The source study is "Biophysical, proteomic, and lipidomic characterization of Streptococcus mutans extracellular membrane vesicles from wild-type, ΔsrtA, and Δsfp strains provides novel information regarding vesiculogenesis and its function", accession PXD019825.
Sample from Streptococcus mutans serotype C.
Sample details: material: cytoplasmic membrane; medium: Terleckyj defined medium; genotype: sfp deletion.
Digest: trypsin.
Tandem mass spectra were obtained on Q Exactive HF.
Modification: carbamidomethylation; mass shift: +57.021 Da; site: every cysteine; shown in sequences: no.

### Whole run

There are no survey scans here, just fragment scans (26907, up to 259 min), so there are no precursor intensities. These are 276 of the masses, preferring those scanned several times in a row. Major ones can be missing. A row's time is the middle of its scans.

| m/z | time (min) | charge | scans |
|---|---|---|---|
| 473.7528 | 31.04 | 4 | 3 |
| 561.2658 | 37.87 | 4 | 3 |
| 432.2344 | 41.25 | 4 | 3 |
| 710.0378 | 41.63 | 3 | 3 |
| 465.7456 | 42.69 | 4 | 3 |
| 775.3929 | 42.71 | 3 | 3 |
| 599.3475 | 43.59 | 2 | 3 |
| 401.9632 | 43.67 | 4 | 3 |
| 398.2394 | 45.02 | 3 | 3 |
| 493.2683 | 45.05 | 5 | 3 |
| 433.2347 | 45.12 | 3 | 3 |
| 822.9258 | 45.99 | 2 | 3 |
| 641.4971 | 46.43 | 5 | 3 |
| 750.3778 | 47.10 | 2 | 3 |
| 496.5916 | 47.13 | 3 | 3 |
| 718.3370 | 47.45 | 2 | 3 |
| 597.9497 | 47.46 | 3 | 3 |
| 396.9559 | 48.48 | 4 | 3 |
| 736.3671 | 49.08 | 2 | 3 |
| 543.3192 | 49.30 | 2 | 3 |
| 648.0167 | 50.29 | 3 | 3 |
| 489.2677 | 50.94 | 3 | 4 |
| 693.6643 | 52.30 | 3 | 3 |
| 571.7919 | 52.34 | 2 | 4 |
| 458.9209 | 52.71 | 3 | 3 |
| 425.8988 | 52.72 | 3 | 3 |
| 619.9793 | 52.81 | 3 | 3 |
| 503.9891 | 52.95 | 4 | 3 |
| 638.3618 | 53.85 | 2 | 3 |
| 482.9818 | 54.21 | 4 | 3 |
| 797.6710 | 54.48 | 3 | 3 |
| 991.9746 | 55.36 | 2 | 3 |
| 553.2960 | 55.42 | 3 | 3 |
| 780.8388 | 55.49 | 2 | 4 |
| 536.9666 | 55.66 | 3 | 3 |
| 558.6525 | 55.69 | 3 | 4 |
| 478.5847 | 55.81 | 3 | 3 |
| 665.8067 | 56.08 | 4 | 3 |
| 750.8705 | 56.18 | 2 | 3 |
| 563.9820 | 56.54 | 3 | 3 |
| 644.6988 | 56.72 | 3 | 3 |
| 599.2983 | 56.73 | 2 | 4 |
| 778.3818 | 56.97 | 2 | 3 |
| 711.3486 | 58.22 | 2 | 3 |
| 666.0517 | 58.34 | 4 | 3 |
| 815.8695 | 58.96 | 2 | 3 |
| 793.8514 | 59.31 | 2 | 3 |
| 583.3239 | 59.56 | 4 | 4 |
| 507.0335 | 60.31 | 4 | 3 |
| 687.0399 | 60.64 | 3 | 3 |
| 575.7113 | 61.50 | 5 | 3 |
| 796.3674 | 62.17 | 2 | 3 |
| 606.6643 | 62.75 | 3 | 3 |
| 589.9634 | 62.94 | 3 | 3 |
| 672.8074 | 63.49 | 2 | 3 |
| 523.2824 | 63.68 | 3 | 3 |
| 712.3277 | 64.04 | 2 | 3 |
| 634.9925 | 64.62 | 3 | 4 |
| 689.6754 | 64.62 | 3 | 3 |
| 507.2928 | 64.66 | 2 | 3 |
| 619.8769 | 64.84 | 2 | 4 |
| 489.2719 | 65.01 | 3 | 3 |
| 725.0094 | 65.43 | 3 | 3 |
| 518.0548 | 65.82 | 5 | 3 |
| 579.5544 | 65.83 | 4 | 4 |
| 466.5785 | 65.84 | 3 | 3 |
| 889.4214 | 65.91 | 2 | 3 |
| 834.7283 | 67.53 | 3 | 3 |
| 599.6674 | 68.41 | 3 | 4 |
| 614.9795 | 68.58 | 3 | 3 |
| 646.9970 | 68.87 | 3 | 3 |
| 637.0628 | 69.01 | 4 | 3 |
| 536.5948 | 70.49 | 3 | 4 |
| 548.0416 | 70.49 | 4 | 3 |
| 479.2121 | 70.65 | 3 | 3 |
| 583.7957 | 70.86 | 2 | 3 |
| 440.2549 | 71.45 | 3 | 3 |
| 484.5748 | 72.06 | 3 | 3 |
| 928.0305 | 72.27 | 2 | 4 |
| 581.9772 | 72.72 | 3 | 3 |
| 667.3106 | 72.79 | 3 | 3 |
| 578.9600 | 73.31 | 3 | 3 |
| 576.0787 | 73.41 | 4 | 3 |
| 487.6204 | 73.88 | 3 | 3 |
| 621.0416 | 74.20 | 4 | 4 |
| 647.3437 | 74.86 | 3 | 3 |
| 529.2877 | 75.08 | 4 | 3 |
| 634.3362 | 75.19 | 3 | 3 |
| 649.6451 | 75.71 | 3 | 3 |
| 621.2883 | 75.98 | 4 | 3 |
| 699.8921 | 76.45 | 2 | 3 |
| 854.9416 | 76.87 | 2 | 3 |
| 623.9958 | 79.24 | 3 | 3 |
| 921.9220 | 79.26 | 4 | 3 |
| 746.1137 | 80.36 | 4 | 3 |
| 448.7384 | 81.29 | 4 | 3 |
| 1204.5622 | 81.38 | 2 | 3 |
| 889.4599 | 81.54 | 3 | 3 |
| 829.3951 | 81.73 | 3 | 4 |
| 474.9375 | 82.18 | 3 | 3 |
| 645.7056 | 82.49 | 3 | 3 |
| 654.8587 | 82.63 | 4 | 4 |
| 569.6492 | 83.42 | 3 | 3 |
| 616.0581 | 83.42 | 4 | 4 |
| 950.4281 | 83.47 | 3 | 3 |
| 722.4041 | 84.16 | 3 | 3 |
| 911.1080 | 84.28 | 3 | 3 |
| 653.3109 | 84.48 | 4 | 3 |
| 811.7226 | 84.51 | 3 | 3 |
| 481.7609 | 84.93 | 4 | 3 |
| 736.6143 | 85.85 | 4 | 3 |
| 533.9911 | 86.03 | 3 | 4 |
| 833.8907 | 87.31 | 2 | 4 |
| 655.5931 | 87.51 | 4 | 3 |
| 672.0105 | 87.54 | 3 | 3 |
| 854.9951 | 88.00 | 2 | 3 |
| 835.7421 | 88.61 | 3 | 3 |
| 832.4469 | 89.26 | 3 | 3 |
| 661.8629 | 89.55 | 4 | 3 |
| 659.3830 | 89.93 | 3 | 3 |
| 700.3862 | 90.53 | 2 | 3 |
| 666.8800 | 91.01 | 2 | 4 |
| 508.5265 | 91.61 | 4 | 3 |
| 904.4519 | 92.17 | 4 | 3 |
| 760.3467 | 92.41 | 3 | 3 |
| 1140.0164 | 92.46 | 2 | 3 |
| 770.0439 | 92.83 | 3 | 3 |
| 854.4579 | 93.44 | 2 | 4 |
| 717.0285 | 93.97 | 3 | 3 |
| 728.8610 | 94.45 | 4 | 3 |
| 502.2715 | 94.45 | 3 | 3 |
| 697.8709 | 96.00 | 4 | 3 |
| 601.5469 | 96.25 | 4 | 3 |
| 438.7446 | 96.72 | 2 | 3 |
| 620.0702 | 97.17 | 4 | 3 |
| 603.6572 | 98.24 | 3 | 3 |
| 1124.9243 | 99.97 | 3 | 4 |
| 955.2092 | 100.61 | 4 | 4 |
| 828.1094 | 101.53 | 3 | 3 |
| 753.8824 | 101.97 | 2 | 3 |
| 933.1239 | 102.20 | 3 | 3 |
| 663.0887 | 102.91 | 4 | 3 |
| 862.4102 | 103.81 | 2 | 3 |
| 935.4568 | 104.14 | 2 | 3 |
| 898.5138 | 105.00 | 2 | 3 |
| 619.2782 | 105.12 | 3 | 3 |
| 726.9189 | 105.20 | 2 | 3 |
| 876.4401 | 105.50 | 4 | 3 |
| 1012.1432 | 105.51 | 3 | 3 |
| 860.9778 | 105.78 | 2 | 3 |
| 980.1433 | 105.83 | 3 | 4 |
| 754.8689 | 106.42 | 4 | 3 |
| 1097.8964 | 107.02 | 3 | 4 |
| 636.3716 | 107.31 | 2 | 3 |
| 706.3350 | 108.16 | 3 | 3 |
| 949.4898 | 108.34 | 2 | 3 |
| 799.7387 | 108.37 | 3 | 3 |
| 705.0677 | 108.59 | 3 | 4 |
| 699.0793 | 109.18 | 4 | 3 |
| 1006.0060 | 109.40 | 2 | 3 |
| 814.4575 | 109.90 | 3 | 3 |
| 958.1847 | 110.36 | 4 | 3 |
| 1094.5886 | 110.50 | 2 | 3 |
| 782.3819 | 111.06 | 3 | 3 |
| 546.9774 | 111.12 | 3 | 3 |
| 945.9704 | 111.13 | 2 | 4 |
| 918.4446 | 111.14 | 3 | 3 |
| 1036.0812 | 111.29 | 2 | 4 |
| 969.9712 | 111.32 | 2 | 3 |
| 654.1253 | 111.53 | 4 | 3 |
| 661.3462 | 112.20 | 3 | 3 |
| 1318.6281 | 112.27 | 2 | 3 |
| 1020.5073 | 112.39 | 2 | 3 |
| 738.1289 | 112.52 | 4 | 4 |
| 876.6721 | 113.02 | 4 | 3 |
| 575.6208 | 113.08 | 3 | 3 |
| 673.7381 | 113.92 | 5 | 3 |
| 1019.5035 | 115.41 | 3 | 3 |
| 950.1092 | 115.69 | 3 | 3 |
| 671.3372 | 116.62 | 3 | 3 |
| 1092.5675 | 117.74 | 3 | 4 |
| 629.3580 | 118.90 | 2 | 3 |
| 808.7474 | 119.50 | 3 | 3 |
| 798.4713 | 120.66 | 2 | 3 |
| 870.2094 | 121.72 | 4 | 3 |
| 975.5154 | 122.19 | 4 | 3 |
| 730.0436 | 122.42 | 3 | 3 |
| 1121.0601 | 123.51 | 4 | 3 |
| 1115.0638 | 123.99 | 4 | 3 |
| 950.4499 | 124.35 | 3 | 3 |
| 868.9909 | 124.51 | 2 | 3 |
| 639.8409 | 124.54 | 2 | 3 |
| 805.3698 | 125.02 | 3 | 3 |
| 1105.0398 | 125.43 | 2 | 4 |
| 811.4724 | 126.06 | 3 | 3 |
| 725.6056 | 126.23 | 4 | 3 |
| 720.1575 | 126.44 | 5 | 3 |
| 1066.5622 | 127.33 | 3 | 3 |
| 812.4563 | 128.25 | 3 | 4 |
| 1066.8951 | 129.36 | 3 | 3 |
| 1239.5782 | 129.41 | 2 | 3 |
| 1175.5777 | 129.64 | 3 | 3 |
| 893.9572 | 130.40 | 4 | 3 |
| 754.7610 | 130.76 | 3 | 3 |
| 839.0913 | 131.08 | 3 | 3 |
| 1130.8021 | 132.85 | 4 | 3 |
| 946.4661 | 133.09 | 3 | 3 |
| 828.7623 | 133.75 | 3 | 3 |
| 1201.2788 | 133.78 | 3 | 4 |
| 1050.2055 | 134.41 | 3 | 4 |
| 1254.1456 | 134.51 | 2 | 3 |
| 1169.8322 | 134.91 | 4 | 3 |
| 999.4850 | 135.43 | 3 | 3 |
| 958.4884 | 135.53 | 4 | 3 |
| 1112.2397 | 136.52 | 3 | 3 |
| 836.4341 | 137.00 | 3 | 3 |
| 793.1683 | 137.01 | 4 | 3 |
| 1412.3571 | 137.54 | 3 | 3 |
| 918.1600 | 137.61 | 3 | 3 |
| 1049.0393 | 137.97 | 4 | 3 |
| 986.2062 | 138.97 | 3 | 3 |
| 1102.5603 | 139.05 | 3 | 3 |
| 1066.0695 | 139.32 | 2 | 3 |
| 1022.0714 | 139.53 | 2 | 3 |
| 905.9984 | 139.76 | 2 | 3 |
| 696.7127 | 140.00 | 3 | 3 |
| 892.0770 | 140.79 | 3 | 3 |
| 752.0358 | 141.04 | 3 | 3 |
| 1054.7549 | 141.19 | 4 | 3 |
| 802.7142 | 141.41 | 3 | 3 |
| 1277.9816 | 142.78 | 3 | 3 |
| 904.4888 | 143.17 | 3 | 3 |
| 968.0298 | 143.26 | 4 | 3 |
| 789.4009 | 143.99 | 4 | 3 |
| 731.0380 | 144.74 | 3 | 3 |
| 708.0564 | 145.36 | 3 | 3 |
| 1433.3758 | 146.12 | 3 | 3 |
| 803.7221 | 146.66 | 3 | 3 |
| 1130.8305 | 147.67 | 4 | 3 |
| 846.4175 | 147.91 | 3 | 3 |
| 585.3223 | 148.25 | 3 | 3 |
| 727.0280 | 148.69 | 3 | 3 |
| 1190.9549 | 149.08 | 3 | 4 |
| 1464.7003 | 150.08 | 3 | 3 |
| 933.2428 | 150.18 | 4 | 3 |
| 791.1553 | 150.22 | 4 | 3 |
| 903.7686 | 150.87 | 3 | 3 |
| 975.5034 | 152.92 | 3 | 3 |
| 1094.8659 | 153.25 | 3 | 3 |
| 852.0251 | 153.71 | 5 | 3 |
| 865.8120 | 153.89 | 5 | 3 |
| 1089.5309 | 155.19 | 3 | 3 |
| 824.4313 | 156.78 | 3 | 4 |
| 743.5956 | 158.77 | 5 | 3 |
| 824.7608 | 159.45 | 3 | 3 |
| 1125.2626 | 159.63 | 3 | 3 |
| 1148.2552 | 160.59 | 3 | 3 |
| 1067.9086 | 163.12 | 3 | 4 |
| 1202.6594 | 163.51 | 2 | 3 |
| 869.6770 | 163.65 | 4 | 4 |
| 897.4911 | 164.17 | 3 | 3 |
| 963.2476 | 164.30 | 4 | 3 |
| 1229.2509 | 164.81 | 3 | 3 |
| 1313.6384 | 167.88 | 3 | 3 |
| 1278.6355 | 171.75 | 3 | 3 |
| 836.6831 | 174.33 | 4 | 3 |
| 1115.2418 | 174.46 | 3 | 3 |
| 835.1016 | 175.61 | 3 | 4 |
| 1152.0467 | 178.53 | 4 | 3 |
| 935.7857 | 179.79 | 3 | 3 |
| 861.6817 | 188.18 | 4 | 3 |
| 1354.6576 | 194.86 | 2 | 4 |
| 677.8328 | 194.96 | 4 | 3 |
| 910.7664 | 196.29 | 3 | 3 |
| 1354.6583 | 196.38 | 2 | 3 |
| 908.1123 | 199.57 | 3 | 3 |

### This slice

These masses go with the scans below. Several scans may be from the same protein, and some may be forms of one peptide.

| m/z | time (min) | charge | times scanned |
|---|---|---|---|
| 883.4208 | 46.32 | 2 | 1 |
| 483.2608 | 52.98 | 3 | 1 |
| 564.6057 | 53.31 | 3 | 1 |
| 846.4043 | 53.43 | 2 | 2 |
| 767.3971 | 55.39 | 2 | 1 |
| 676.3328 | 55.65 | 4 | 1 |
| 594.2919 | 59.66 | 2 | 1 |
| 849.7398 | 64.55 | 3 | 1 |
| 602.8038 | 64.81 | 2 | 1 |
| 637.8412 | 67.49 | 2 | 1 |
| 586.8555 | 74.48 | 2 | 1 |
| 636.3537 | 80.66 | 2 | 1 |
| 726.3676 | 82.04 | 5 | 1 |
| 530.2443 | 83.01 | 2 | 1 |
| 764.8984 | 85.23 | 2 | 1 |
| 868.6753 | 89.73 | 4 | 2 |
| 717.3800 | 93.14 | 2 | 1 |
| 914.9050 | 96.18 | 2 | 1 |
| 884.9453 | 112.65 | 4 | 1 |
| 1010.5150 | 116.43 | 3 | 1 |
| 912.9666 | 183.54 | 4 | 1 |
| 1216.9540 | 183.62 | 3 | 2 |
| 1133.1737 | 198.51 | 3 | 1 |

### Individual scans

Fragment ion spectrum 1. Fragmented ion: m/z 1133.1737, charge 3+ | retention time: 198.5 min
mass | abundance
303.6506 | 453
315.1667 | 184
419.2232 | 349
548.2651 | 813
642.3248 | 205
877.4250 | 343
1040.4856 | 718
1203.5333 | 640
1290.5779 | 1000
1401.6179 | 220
Fragment annotation: y4 at 419.2232, y5 +E at 548.2651, y8 +DTI at 877.4250, y9 +Y at 1040.4856, y11 +SY at 1290.5779, y3-NH3 at 315.1667, y12-NH3 at 1401.6179
Likeliest peptide: TSIEDLIDNMLAAMDTNMQSYYDTIESQGK [about even]
Protein: Endolytic murein transglycosylase (mltG, Q8DSP6), if the peptide is right

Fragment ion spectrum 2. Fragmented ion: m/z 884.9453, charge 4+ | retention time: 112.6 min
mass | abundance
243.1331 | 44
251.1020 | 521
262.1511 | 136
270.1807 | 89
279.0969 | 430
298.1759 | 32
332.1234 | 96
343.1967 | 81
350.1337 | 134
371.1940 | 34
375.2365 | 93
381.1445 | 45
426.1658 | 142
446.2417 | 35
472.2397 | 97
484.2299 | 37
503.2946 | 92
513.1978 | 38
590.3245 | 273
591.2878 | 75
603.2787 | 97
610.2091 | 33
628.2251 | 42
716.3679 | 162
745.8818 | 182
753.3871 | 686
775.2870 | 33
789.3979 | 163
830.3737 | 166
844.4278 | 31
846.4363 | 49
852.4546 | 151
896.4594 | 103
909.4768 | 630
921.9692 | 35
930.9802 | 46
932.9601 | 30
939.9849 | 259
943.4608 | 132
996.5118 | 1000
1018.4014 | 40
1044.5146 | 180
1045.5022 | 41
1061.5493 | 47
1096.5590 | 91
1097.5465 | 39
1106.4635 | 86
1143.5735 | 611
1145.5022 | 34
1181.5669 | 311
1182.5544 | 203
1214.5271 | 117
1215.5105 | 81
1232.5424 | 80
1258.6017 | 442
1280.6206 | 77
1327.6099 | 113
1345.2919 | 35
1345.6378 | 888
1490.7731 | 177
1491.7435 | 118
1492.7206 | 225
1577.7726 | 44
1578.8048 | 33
Fragment annotation: y4 at 484.2299, y8 at 830.3737, y9 +L at 943.4608, y10 +T at 1044.5146, y11 +H at 1181.5669, y11++ at 591.2878, y12 +V at 1280.6206, y14 +PL at 1490.7731, y14++ at 745.8818, y15 +S at 1577.7726, y15++ at 789.3979, y17++ +TL at 896.4594, y18++ +S at 939.9849, y19++ +L at 996.5118, y21++ +AE at 1096.5590, b3 +TQI at 343.1967, b4 +E at 472.2397, b5 +M at 603.2787, b6 +L at 716.3679, b7 +Q at 844.4278, b10 +EDG at 1145.5022, b11 +S at 1232.5424, b12 +I at 1345.6378, y18-H2O++ at 930.9802, b11-H2O at 1214.5271, b11-NH3 at 1215.5105, b12-H2O at 1327.6099, IE internal at 243.1331, LSP internal at 298.1759, QIE internal at 371.1940
Likeliest peptide: TQIEMLQEDGSIAELSTLSPLVHTLSGTTHGDR [almost certain]
Protein: HD/PDEase domain-containing protein (SMU_719c, Q8DV05)

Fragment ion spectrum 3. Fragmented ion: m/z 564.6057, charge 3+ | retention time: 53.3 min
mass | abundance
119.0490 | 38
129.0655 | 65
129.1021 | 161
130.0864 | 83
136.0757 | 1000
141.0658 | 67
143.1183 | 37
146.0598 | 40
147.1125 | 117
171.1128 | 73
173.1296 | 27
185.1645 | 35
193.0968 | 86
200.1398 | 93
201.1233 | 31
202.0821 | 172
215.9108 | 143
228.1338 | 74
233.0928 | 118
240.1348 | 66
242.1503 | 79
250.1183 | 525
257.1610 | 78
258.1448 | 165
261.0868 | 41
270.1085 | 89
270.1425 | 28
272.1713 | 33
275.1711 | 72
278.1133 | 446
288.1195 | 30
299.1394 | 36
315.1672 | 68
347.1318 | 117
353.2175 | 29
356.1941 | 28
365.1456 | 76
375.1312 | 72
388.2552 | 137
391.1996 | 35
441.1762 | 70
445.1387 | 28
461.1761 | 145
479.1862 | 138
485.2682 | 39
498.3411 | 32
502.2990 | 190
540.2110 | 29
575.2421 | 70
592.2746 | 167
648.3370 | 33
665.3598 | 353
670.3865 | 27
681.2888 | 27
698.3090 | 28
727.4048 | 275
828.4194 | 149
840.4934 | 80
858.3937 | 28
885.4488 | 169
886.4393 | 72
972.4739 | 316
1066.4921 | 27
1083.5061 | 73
Fragment annotation: y1 +K at 147.1125, y2 +Q at 275.1711, y3 +L at 388.2552, y4 +N at 502.2990, y5 +Y at 665.3598, y6 +Y at 828.4194, y7 +G at 885.4488, y8 +S at 972.4739, b2 +NY at 278.1133, b3 +S at 365.1456, b4 +N at 479.1862, b5 +L at 592.2746, y1-H2O at 129.1021, y1-NH3 at 130.0864, y2-H2O at 257.1610, y2-NH3 at 258.1448, y4-NH3 at 485.2682, y5-NH3 at 648.3370, y9-NH3 at 1083.5061, b2-NH3 at 261.0868, b3-H2O at 347.1318, b4-H2O at 461.1761, b5-NH3 at 575.2421, a2 at 250.1183, NL-CO internal at 200.1398, SN internal at 202.0821, NL internal at 228.1338, LQ internal at 242.1503, SNL internal at 315.1672, NLQ internal at 356.1941, YNL internal at 391.1996, YYN internal at 441.1762, Y immonium at 136.0757
Likeliest peptide: NYSNLQSGYYNLQK [almost certain]
Protein: Endolytic murein transglycosylase (mltG, Q8DSP6)
Probable second peptide in the scan: GTEIGGDIIPR (2+), giving y2 at 272.1713, b3 at 288.1195, y4 at 498.3411, y6 at 670.3865, y7 at 727.4048, y8 at 840.4934

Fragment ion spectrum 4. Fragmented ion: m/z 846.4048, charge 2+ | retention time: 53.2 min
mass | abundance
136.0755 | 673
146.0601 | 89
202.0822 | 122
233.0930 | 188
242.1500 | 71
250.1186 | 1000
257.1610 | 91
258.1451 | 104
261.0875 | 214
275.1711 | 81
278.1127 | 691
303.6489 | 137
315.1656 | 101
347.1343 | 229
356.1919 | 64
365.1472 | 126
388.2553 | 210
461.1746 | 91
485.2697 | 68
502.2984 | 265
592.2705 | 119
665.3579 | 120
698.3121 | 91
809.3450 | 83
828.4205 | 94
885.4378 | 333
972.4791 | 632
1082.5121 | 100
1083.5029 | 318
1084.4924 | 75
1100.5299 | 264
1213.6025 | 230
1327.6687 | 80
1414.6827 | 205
The same neutral mass as scan 3, in a different charge state and at about the same time. The peaks in common include that scan's b5, y2, y3, y4, y5, y6, y7 and y8.
Fragment annotation: y2 +QK at 275.1711, y3 +L at 388.2553, y4 +N at 502.2984, y5 +Y at 665.3579, y6 +Y at 828.4205, y7 +G at 885.4378, y8 +S at 972.4791, y9 +Q at 1100.5299, y10 +L at 1213.6025, y11 +N at 1327.6687, y12 +S at 1414.6827, b2 +NY at 278.1127, b3 +S at 365.1472, b5 +NL at 592.2705, y2-H2O at 257.1610, y2-NH3 at 258.1451, y4-NH3 at 485.2697, y9-H2O at 1082.5121, y9-NH3 at 1083.5029, b2-NH3 at 261.0875, b3-H2O at 347.1343, b4-H2O at 461.1746, a2 at 250.1186, SN internal at 202.0822, LQ internal at 242.1500, SNL internal at 315.1656, NLQ internal at 356.1919, Y immonium at 136.0755
Likeliest peptide: NYSNLQSGYYNLQK [almost certain]
Protein: Endolytic murein transglycosylase (mltG, Q8DSP6)

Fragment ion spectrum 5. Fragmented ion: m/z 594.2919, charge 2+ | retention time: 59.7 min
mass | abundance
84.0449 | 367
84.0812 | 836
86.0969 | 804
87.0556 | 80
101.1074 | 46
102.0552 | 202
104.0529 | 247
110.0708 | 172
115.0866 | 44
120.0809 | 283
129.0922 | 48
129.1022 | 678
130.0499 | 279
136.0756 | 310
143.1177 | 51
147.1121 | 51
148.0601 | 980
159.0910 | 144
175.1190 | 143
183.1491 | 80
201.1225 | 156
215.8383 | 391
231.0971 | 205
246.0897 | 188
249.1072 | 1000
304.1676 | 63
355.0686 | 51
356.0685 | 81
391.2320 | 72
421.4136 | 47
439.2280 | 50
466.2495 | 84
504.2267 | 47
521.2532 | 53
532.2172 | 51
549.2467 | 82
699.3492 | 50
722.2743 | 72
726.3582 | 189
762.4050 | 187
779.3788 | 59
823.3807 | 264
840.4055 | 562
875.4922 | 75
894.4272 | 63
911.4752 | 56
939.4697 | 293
Fragment annotation: y1 +E at 148.0601, y2 +T at 249.1072, b3 +KYV at 391.2320, b6 +GFM at 726.3582, b7 +N at 840.4055, b8 +V at 939.4697, y1-H2O at 130.0499, y2-H2O at 231.0971, b7-NH3 at 823.3807, a1 at 101.1074, a8 at 911.4752, VT internal at 201.1225, MN internal at 246.0897, E-H2O immonium at 84.0449, K-NH3 immonium at 84.0812, N immonium at 87.0556, E immonium at 102.0552, M immonium at 104.0529, F immonium at 120.0809, Y immonium at 136.0756
Likeliest peptide: KYVGFMNVTE [almost certain]
Protein: Protein translocase subunit SecY (secY, A0AAX1K0Z6)

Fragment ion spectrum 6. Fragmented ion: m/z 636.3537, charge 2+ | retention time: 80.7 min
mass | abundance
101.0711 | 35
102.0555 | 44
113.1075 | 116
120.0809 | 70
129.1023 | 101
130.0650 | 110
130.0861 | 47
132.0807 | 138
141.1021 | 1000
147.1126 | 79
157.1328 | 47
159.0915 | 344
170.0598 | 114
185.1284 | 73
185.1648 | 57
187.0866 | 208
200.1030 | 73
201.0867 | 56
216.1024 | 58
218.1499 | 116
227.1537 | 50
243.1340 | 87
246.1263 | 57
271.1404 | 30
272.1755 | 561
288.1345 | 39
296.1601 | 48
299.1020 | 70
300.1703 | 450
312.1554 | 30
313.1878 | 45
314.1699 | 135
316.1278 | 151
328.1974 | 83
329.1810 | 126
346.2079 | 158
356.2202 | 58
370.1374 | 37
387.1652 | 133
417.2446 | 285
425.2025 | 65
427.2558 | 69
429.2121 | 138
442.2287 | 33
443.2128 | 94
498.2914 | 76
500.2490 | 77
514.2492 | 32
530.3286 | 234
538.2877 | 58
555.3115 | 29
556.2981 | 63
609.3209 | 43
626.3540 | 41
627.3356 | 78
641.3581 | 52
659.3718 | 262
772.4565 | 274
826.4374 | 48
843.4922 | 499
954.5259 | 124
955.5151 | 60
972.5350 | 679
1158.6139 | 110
Fragment annotation: y1 +K at 147.1126, y2 +A at 218.1499, y3 +Q at 346.2079, y4 +A at 417.2446, y5 +L at 530.3286, y6 +E at 659.3718, y7 +L at 772.4565, y8 +A at 843.4922, y9 +E at 972.5350, y10 +W at 1158.6139, b2 +IW at 300.1703, b3 +E at 429.2121, b4 +A at 500.2490, y1-H2O at 129.1023, y1-NH3 at 130.0861, y3-H2O at 328.1974, y3-NH3 at 329.1810, y6-H2O at 641.3581, y9-H2O at 954.5259, y9-NH3 at 955.5151, a2 at 272.1755, AL-CO internal at 157.1328, AL internal at 185.1284, AQ internal at 200.1030, EA internal at 201.0867, LE internal at 243.1340, AQA internal at 271.1404, WE-CO internal at 288.1345, EAL-H2O internal at 296.1601, LAQ internal at 313.1878, EAL internal at 314.1699, WE internal at 316.1278, LEL internal at 356.2202, WEA internal at 387.1652, ALEL internal at 427.2558, ELAQ internal at 442.2287, EALE internal at 443.2128, Q immonium at 101.0711, E immonium at 102.0555, W immonium at 159.0915
Likeliest peptide: IWEALELAQAK [almost certain]
Protein: ABC transporter, ATP-binding protein (SMU_922, Q8DUK5)

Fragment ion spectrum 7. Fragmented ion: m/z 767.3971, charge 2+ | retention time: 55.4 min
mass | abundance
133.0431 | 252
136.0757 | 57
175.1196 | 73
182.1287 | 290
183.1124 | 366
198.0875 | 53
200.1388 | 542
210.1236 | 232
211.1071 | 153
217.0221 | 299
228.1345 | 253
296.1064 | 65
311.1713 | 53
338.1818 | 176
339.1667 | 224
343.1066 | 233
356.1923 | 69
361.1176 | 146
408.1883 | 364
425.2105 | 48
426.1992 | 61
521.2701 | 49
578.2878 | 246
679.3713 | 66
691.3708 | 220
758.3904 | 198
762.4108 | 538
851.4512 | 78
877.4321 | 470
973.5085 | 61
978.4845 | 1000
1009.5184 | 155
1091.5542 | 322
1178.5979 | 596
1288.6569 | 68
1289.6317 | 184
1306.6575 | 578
Fragment annotation: y1 +R at 175.1196, y5 at 578.2878, y6 +L at 691.3708, y7 +A at 762.4108, y8 +D at 877.4321, y9 +T at 978.4845, y10 +L at 1091.5542, y11 +S at 1178.5979, y12 +Q at 1306.6575, b2 +QV at 228.1345, b3 +Q at 356.1923, y12-H2O at 1288.6569, y12-NH3 at 1289.6317, b2-H2O at 210.1236, b2-NH3 at 211.1071, b3-H2O at 338.1818, b3-NH3 at 339.1667, b4-H2O at 425.2105, b4-NH3 at 426.1992, a2 at 200.1388, prec-H2O++ at 758.3904
Likeliest peptide: QVQSLTDALNSTTR [almost certain]
Protein: ABC transporter, ATP-binding protein (SMU_922, Q8DUK5)

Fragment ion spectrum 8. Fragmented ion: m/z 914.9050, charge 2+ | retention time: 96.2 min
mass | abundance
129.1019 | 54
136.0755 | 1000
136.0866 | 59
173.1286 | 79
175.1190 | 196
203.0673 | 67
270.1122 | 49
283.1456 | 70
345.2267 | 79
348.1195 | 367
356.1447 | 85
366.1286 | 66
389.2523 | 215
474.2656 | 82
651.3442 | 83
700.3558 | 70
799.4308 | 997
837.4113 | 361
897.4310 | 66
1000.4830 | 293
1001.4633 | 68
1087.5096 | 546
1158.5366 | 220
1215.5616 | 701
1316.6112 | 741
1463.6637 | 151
Fragment annotation: y1 +R at 175.1190, y3 +LT at 389.2523, y5 +FD at 651.3442, y7 +GE at 837.4113, y8 +Y at 1000.4830, y9 +S at 1087.5096, y10 +A at 1158.5366, y11 +G at 1215.5616, y12 +T at 1316.6112, y13 +F at 1463.6637, b2 +DS at 203.0673, b3 +Y at 366.1286, b3-H2O at 348.1195, Y immonium at 136.0755
Likeliest peptide: DSYFTGASYGEFDLTR [almost certain]
Protein: HD/PDEase domain-containing protein (SMU_719c, Q8DV05)

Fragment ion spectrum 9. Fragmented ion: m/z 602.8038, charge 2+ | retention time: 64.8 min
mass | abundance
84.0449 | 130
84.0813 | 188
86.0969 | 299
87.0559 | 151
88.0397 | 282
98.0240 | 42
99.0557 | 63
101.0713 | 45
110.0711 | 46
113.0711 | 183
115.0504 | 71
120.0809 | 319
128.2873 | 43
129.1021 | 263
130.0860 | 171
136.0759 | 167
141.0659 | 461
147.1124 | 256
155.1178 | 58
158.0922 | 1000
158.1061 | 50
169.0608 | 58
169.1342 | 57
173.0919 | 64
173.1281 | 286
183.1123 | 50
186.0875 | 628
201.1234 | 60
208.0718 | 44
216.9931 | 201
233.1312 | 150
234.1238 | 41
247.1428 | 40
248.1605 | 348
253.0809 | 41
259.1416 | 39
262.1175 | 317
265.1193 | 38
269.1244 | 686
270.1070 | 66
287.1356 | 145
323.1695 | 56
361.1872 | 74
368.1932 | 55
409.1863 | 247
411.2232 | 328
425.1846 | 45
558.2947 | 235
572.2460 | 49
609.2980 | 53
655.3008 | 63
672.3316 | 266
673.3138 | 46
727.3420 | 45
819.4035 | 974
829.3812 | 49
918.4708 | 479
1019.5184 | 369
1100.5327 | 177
Fragment annotation: y1 +K at 147.1124, y2 +T at 248.1605, y3 +Y at 411.2232, y4 +F at 558.2947, y5 +N at 672.3316, y6 +F at 819.4035, y7 +V at 918.4708, y8 +T at 1019.5184, b2 +NA at 186.0875, b3 +T at 287.1356, y1-H2O at 129.1021, y1-NH3 at 130.0860, b2-NH3 at 169.0608, b3-H2O at 269.1244, b3-NH3 at 270.1070, b4-H2O at 368.1932, a1 at 87.0559, a2 at 158.0922, a3 at 259.1416, AT internal at 173.0919, TV-CO internal at 173.1281, TV-H2O internal at 183.1123, TV internal at 201.1234, FN-CO internal at 234.1238, VF internal at 247.1428, FN internal at 262.1175, YT internal at 265.1193, VFN internal at 361.1872, FNF internal at 409.1863, NFY internal at 425.1846, FNFY internal at 572.2460, K-NH3 immonium at 84.0813, F immonium at 120.0809, Y immonium at 136.0759
Likeliest peptide: NATVFNFYTK [almost certain]
Protein: Endolytic murein transglycosylase (mltG, Q8DSP6)

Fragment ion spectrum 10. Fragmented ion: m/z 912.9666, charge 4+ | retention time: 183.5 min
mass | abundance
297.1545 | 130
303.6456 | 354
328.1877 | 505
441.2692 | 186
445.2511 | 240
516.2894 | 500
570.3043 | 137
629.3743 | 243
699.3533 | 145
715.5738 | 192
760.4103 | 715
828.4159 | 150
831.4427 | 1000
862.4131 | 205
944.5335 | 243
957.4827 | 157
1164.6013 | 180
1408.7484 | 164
Fragment annotation: y4 at 445.2511, y5 +A at 516.2894, y6 +L at 629.3743, y7 +M at 760.4103, y8 +A at 831.4427, y9 +L at 944.5335, y11 +GY at 1164.6013, b3 +DIV at 328.1877, b4 +L at 441.2692, b5 +E at 570.3043, b6 +E at 699.3533, b7 +Y at 862.4131, PQA internal at 297.1545
Likeliest peptide: DIVLEEYPQASIEIVDTLAAAGGEGYLAMLAAQAR [highly likely]
Protein: DegV family protein (IGS65_008460, A0AAX1K1S5)

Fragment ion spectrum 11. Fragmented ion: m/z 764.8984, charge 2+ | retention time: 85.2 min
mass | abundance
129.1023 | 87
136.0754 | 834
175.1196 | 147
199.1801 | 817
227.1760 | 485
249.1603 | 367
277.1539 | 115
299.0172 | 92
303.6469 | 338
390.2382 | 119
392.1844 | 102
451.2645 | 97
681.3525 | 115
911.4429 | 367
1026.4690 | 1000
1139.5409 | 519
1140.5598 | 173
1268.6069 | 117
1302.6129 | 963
Fragment annotation: y1 +R at 175.1196, y3 +LY at 451.2645, y5 +TE at 681.3525, y7 +ET at 911.4429, y8 +D at 1026.4690, y9 +L at 1139.5409, y10 +Y at 1302.6129, b2 +LI at 227.1760, b3 +Y at 390.2382, a2 at 199.1801, IY-CO internal at 249.1603, IY internal at 277.1539, Y immonium at 136.0754
Likeliest peptide: LIYLDETTELYR [almost certain]
Protein: Rhamnosyltransferase (rgpB, Q8DUS3)

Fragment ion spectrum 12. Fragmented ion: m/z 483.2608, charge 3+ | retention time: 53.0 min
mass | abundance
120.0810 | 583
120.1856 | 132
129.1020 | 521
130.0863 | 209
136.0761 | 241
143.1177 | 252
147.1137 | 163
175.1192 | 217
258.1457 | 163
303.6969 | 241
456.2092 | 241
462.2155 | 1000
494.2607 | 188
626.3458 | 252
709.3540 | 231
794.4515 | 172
Fragment annotation: y1 +K at 147.1137, y4 +FAE at 494.2607, y6 +SQ at 709.3540, b5 at 626.3458, y1-H2O at 129.1020, y1-NH3 at 130.0863, y2-H2O at 258.1457, F immonium at 120.0810
Likeliest peptide: VSRPWLSQFAEK [highly likely]
Protein: Carbon-nitrogen family hydrolase (IGS65_008940, A0AAX1K1Z4)

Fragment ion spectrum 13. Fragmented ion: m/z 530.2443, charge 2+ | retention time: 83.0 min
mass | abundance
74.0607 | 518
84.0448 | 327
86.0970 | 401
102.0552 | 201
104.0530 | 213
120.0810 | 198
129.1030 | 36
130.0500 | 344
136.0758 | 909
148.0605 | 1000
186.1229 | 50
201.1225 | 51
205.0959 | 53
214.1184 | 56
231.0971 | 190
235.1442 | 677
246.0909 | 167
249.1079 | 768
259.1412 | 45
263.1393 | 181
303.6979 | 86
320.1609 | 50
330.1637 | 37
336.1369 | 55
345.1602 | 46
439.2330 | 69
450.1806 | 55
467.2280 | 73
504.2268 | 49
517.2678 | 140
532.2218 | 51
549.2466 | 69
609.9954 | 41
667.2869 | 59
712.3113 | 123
Compared with scan 5, the neutral mass is about 128.10 Da lighter. The peaks in common include scan 5's y1 and y2. Moved by the same mass: that scan's b3 to 263.1393 (b2 here), b7 to 712.3113 (b6 here).
Fragment annotation: y1 +E at 148.0605, y2 +T at 249.1079, b2 +YV at 263.1393, b3 +G at 320.1609, b4 +F at 467.2280, b6 +MN at 712.3113, y1-H2O at 130.0500, y2-H2O at 231.0971, y3-H2O at 330.1637, a2 at 235.1442, a4 at 439.2330, NV-CO internal at 186.1229, VT internal at 201.1225, GF internal at 205.0959, NV internal at 214.1184, MN internal at 246.0909, GFM internal at 336.1369, MNV internal at 345.1602, GFMN internal at 450.1806, T immonium at 74.0607, E-H2O immonium at 84.0448, E immonium at 102.0552, M immonium at 104.0530, F immonium at 120.0810, Y immonium at 136.0758
Likeliest peptide: YVGFMNVTE [almost certain]
Protein: Protein translocase subunit SecY (secY, A0AAX1K0Z6)

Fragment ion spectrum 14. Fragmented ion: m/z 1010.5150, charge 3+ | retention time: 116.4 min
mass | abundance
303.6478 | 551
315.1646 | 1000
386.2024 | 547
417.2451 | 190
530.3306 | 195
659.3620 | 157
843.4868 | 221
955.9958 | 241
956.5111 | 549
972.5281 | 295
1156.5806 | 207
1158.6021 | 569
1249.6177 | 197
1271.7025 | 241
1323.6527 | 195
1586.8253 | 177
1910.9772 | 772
Against scan 6, this peptide measures about 1757.83 Da heavier. The peaks in common include scan 6's y4, y5, y6, y8, y9 and y10.
Fragment annotation: y4 at 417.2451, y5 +L at 530.3306, y6 +E at 659.3620, y8 +AL at 843.4868, y9 +E at 972.5281, y10 +W at 1158.6021, y11 +I at 1271.7025, y17 at 1910.9772, y17++ at 955.9958, y21++ at 1156.5806, b3 +SNI at 315.1646, b4 +A at 386.2024
Likeliest peptide: SNIAFGQSDQAPLDDAKIWEALELAQAK [highly likely]
Protein: ABC transporter, ATP-binding protein (SMU_922, Q8DUK5)

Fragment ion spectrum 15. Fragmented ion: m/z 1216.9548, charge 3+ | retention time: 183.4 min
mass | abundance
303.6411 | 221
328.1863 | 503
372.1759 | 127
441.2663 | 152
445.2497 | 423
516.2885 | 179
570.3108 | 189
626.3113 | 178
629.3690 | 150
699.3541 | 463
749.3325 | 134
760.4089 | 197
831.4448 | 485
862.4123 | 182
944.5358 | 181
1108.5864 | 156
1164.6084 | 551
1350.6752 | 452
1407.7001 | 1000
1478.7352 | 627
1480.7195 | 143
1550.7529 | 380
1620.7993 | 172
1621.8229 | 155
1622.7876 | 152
Same neutral mass as scan 10, in a different charge state and at about the same time. Recurring here: that scan's b7, y4, y5, y6, y7, y8, y9 and y11.
Fragment annotation: y4 at 445.2497, y5 +A at 516.2885, y6 +L at 629.3690, y7 +M at 760.4089, y8 +A at 831.4448, y9 +L at 944.5358, y11 +GY at 1164.6084, y13 +GE at 1350.6752, y14 +G at 1407.7001, y15 +A at 1478.7352, y17 +AA at 1620.7993, b3 +DIV at 328.1863, b4 +L at 441.2663, b5 +E at 570.3108, b6 +E at 699.3541, b7 +Y at 862.4123, LEE internal at 372.1759, PQASIE internal at 626.3113
Likeliest peptide: DIVLEEYPQASIEIVDTLAAAGGEGYLAMLAAQAR [highly likely]
Protein: DegV family protein (IGS65_008460, A0AAX1K1S5)

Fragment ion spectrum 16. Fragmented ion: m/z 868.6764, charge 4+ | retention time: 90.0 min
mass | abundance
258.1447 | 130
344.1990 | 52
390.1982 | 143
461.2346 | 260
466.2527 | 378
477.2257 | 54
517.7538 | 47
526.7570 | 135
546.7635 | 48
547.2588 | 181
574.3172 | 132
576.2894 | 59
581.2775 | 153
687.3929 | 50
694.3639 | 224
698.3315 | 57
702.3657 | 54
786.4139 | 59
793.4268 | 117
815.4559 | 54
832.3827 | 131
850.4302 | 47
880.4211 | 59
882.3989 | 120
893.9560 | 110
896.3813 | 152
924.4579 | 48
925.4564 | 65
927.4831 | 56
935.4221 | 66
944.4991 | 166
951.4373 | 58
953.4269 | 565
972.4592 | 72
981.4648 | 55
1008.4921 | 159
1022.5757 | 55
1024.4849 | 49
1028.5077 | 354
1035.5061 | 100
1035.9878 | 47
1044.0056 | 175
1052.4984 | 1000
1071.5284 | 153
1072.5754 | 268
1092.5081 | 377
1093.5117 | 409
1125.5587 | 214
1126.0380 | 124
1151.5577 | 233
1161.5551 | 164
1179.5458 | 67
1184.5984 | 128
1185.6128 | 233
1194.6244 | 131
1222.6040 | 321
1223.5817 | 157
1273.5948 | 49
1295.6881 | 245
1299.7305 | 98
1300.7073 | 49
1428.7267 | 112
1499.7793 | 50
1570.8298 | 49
Fragment annotation: y3 +NEK at 390.1982, y4 +A at 461.2346, y5 +L at 574.3172, y6 +L at 687.3929, y6++ at 344.1990, y7 +Q at 815.4559, y8 +E at 944.4991, y11 +NLK at 1299.7305, y13 +AE at 1499.7793, y14 +A at 1570.8298, y15++ +E at 850.4302, y16++ +S at 893.9560, y18++ +ND at 1008.4921, y19++ +A at 1044.0056, y20++ +Y at 1125.5587, b9 at 882.3989, b10 +A at 953.4269, b10++ at 477.2257, b11 +V at 1052.4984, b11++ at 526.7570, b12 +V at 1151.5577, b12++ at 576.2894, b13 +A at 1222.6040, b19++ at 951.4373, y2-H2O at 258.1447, y8-NH3 at 927.4831, y19-NH3++ at 1035.5061, b10-H2O at 935.4221, b11-H2O++ at 517.7538
Likeliest peptide: ATADVAHDTAVVAYANDSEAAENLKEQLLANEK [almost certain]
Protein: DegV family protein (IGS65_008460, A0AAX1K1S5)

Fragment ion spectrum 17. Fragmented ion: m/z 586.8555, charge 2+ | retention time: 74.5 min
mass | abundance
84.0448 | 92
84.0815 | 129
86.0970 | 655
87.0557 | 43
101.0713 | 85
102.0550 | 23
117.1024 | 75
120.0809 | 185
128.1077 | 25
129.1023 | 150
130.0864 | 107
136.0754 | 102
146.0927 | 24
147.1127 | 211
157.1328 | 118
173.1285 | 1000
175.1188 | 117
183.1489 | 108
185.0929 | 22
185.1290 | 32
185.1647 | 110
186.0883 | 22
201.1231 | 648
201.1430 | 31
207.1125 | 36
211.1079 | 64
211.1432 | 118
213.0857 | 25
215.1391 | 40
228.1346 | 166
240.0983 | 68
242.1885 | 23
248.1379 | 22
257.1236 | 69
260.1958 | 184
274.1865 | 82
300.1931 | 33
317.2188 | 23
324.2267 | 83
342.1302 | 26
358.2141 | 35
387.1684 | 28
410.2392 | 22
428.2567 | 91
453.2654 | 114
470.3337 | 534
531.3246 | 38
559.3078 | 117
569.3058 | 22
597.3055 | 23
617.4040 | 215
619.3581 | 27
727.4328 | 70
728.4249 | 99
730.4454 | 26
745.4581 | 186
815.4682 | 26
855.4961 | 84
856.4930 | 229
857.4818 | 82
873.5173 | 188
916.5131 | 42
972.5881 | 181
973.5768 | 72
Fragment annotation: y1 +K at 147.1127, y2 +I at 260.1958, y4 +PI at 470.3337, y5 +F at 617.4040, y6 +Q at 745.4581, y7 +Q at 873.5173, y8 +V at 972.5881, b2 +SL at 201.1231, b3 +V at 300.1931, b4 +Q at 428.2567, y1-H2O at 129.1023, y1-NH3 at 130.0864, y2-H2O at 242.1885, y6-NH3 at 728.4249, y7-NH3 at 856.4930, b4-H2O at 410.2392, a2 at 173.1285, PI-CO internal at 183.1489, PI internal at 211.1432, VQ internal at 228.1346, QQ internal at 257.1236, PII internal at 324.2267, FPI internal at 358.2141, Q-NH3 immonium at 84.0448, K-NH3 immonium at 84.0815, L/I immonium at 86.0970, Q immonium at 101.0713, F immonium at 120.0809
Likeliest peptide: SLVQQFPIIK [almost certain]
Protein: PTS system sucrose-specific EIIBCA component (scrA, P12655)

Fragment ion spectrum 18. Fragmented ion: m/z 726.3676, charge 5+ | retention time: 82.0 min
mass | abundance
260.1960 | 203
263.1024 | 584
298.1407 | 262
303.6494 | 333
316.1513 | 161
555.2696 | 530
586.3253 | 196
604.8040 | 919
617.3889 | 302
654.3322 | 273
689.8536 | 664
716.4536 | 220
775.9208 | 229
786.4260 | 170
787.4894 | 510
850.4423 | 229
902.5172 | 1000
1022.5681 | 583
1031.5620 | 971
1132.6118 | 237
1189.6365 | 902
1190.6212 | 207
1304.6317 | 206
Fragment annotation: y15++ at 850.4423, b11++ at 555.2696, b12++ +V at 604.8040, b13++ +V at 654.3322, b14++ +A at 689.8536
Likeliest peptide: RATADVAHDTAVVAYANDSEAAENLKEQLLANEK [about even]
Protein: DegV family protein (IGS65_008460, A0AAX1K1S5), if the peptide is right

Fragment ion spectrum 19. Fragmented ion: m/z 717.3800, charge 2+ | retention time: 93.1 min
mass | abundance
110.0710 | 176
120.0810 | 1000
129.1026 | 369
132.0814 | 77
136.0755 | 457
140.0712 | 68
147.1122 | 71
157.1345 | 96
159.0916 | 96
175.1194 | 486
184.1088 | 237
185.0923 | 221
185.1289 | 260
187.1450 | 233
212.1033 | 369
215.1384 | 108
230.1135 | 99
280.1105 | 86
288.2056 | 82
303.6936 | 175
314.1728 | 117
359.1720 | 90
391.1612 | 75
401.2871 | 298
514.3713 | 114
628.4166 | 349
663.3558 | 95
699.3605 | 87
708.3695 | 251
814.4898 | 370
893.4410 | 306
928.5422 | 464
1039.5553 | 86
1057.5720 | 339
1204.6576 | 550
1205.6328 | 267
Fragment annotation: y1 +R at 175.1194, y2 +I at 288.2056, y3 +L at 401.2871, y4 +L at 514.3713, y5 +N at 628.4166, y6 +W at 814.4898, y7 +N at 928.5422, y8 +E at 1057.5720, y9 +F at 1204.6576, b2 +QT at 230.1135, y8-H2O at 1039.5553, b2-H2O at 212.1033, b3-H2O at 359.1720, prec-H2O++ at 708.3695, FEN internal at 391.1612, F immonium at 120.0810, W immonium at 159.0916
Likeliest peptide: QTFENWNLLIR [almost certain]
Protein: Rhamnosyltransferase (rgpB, Q8DUS3)

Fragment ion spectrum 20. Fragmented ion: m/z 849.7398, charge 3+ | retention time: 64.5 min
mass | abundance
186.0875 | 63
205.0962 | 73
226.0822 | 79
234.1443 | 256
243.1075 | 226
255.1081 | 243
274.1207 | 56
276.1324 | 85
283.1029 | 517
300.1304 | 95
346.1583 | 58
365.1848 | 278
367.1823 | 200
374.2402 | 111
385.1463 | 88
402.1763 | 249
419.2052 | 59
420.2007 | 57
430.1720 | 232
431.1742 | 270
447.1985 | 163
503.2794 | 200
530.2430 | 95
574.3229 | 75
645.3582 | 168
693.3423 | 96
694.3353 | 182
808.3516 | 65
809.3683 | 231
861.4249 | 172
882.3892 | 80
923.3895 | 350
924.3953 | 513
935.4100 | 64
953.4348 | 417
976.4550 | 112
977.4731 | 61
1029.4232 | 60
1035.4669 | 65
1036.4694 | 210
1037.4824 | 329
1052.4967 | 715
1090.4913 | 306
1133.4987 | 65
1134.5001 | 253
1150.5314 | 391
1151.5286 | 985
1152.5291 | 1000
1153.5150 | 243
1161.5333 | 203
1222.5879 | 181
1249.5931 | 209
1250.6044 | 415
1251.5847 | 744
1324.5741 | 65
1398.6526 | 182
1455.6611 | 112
Fragment annotation: y3 +NLK at 374.2402, y4 +E at 503.2794, y5 +A at 574.3229, y6 +A at 645.3582, y8 +SE at 861.4249, y9 +D at 976.4550, y10 +N at 1090.4913, y11 +A at 1161.5333, b9 at 882.3892, b10 +A at 953.4348, b11 +V at 1052.4967, b13 +VA at 1222.5879, b14++ +Y at 693.3423, y20-NH3++ at 1036.4694, b10-H2O at 935.4100
Likeliest peptide: ATADVAHDTAVVAYANDSEAAENLK at M+1 [almost certain]
Protein: DegV family protein (IGS65_008460, A0AAX1K1S5)

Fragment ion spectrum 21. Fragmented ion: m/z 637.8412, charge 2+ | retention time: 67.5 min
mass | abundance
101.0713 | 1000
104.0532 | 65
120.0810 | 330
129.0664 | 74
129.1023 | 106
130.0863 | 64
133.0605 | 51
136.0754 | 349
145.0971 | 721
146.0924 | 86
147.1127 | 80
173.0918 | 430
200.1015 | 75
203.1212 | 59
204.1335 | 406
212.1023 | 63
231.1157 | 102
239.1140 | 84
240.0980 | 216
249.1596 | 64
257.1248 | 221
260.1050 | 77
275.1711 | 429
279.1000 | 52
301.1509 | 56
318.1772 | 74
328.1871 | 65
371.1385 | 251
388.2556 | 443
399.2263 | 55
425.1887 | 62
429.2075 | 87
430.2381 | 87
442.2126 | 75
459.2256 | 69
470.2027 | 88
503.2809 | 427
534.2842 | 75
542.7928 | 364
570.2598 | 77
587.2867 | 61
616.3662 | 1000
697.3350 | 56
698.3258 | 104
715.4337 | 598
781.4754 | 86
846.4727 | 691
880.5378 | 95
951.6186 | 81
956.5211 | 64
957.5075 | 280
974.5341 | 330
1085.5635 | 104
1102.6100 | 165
Fragment annotation: y1 +K at 147.1127, y2 +G at 204.1335, y3 +A at 275.1711, y4 +L at 388.2556, y5 +D at 503.2809, y6 +L at 616.3662, y7 +V at 715.4337, y8 +M at 846.4727, y9 +Q at 974.5341, b2 +TA at 173.0918, b3 +Q at 301.1509, b4 +Q at 429.2075, y1-H2O at 129.1023, y1-NH3 at 130.0863, y9-H2O at 956.5211, y9-NH3 at 957.5075, y10-NH3 at 1085.5635, y10-H2O++ at 542.7928, a2 at 145.0971, AG internal at 129.0664, AQ internal at 200.1015, MV-CO internal at 203.1212, MV internal at 231.1157, QQ internal at 257.1248, QM internal at 260.1050, VLD internal at 328.1871, MVLD internal at 459.2256, Q immonium at 101.0713, M immonium at 104.0532
Likeliest peptide: TAQQMVLDLAGK [almost certain]
Protein: Holliday junction branch migration complex subunit RuvA (ruvA, Q8CWW3)

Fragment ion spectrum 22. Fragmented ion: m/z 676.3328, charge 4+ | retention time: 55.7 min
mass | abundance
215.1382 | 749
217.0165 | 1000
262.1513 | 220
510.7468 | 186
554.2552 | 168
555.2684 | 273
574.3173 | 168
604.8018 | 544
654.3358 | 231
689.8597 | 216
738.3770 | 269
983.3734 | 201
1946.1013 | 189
Fragment annotation: y5 at 574.3173, b11++ at 555.2684, b12++ +V at 604.8018, b13++ +V at 654.3358, b14++ +A at 689.8597, b10-H2O++ at 510.7468
Likeliest peptide: RATADVAHDTAVVAYANDSEAAENLK [about even]
Protein: DegV family protein (IGS65_008460, A0AAX1K1S5), if the peptide is right

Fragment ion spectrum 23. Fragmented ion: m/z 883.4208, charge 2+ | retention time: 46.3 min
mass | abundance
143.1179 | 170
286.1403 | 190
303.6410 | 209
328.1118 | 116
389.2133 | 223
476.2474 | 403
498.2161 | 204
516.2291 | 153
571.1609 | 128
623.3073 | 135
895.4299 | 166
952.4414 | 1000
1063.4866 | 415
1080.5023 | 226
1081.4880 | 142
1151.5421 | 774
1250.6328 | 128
Fragment annotation: y4 at 389.2133, y5 +S at 476.2474, y6 +F at 623.3073, y9 +GTN at 895.4299, y10 +G at 952.4414, y11 +Q at 1080.5023, y12 +A at 1151.5421, y13 +V at 1250.6328, b3 +GLD at 286.1403, b5 +TE at 516.2291, y11-NH3 at 1063.4866, b5-H2O at 498.2161, a2 at 143.1179
Likeliest peptide: GLDTEVAQGGTNFSGGQK [almost certain]
Protein: ABC transporter, ATP-binding protein (SMU_922, Q8DUK5)

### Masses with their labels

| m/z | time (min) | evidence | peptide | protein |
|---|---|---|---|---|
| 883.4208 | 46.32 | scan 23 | GLDTEVAQGGTNFSGGQK | ABC transporter, ATP-binding protein (Q8DUK5) |
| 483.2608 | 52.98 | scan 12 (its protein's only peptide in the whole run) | VSRPWLSQFAEK | Carbon-nitrogen family hydrolase (A0AAX1K1Z4) (rests on one peptide) |
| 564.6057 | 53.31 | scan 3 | NYSNLQSGYYNLQK | mltG |
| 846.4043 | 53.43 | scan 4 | NYSNLQSGYYNLQK | mltG |
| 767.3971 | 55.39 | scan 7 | QVQSLTDALNSTTR | ABC transporter, ATP-binding protein (Q8DUK5) |
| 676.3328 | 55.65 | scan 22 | RATADVAHDTAVVAYANDSEAAENLK (uncertain) | DegV family protein (A0AAX1K1S5), if the peptide is right |
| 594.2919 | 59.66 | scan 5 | KYVGFMNVTE | secY |
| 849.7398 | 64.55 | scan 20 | ATADVAHDTAVVAYANDSEAAENLK at M+1 | DegV family protein (A0AAX1K1S5) |
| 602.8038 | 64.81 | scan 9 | NATVFNFYTK | mltG |
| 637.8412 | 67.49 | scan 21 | TAQQMVLDLAGK | ruvA |
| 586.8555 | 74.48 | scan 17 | SLVQQFPIIK | scrA |
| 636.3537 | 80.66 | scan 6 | IWEALELAQAK | ABC transporter, ATP-binding protein (Q8DUK5) |
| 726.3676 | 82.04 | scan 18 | RATADVAHDTAVVAYANDSEAAENLKEQLLANEK (uncertain) | DegV family protein (A0AAX1K1S5), if the peptide is right |
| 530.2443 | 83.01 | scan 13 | YVGFMNVTE | secY |
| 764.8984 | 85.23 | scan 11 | LIYLDETTELYR | rgpB |
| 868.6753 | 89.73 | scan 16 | ATADVAHDTAVVAYANDSEAAENLKEQLLANEK | DegV family protein (A0AAX1K1S5) |
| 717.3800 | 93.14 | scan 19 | QTFENWNLLIR | rgpB |
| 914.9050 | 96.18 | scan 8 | DSYFTGASYGEFDLTR | HD/PDEase domain-containing protein (Q8DV05) |
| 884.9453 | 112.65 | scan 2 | TQIEMLQEDGSIAELSTLSPLVHTLSGTTHGDR | HD/PDEase domain-containing protein (Q8DV05) |
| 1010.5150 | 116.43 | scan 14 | SNIAFGQSDQAPLDDAKIWEALELAQAK | ABC transporter, ATP-binding protein (Q8DUK5) |
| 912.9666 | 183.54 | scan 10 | DIVLEEYPQASIEIVDTLAAAGGEGYLAMLAAQAR | DegV family protein (A0AAX1K1S5) |
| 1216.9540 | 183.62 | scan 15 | DIVLEEYPQASIEIVDTLAAAGGEGYLAMLAAQAR | DegV family protein (A0AAX1K1S5) |
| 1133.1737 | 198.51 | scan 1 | TSIEDLIDNMLAAMDTNMQSYYDTIESQGK (uncertain) | mltG, if the peptide is right |

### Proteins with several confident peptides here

- Scans 2 and 8: 2 peptides of HD/PDEase domain-containing protein (SMU_719c, Q8DV05). These scans cover residues 175-190 and 366-398 of its 434 residues.
- Scans 3, 4 and 9: 2 peptides of Endolytic murein transglycosylase (mltG, Q8DSP6). These scans cover residues 306-315 and 318-331 of its 614 residues. Scan 1 may belong here too.
- Scans 5 and 13: 2 peptides of Protein translocase subunit SecY (secY, A0AAX1K0Z6). These scans cover residues 425-434 of its 434 residues.
- Scans 6, 7, 14 and 23: 4 peptides of ABC transporter, ATP-binding protein (SMU_922, Q8DUK5). These scans cover residues 185-198, 444-471 and 480-497 of its 600 residues.
- Scans 10, 15, 16 and 20: 3 peptides of DegV family protein (IGS65_008460, A0AAX1K1S5). These scans cover residues 105-139 and 222-254 of its 286 residues. Scans 18 and 22 may belong here too.
- Scans 11 and 19: 2 peptides of Rhamnosyltransferase (rgpB, Q8DUS3). These scans cover residues 26-36 and 197-208 of its 311 residues.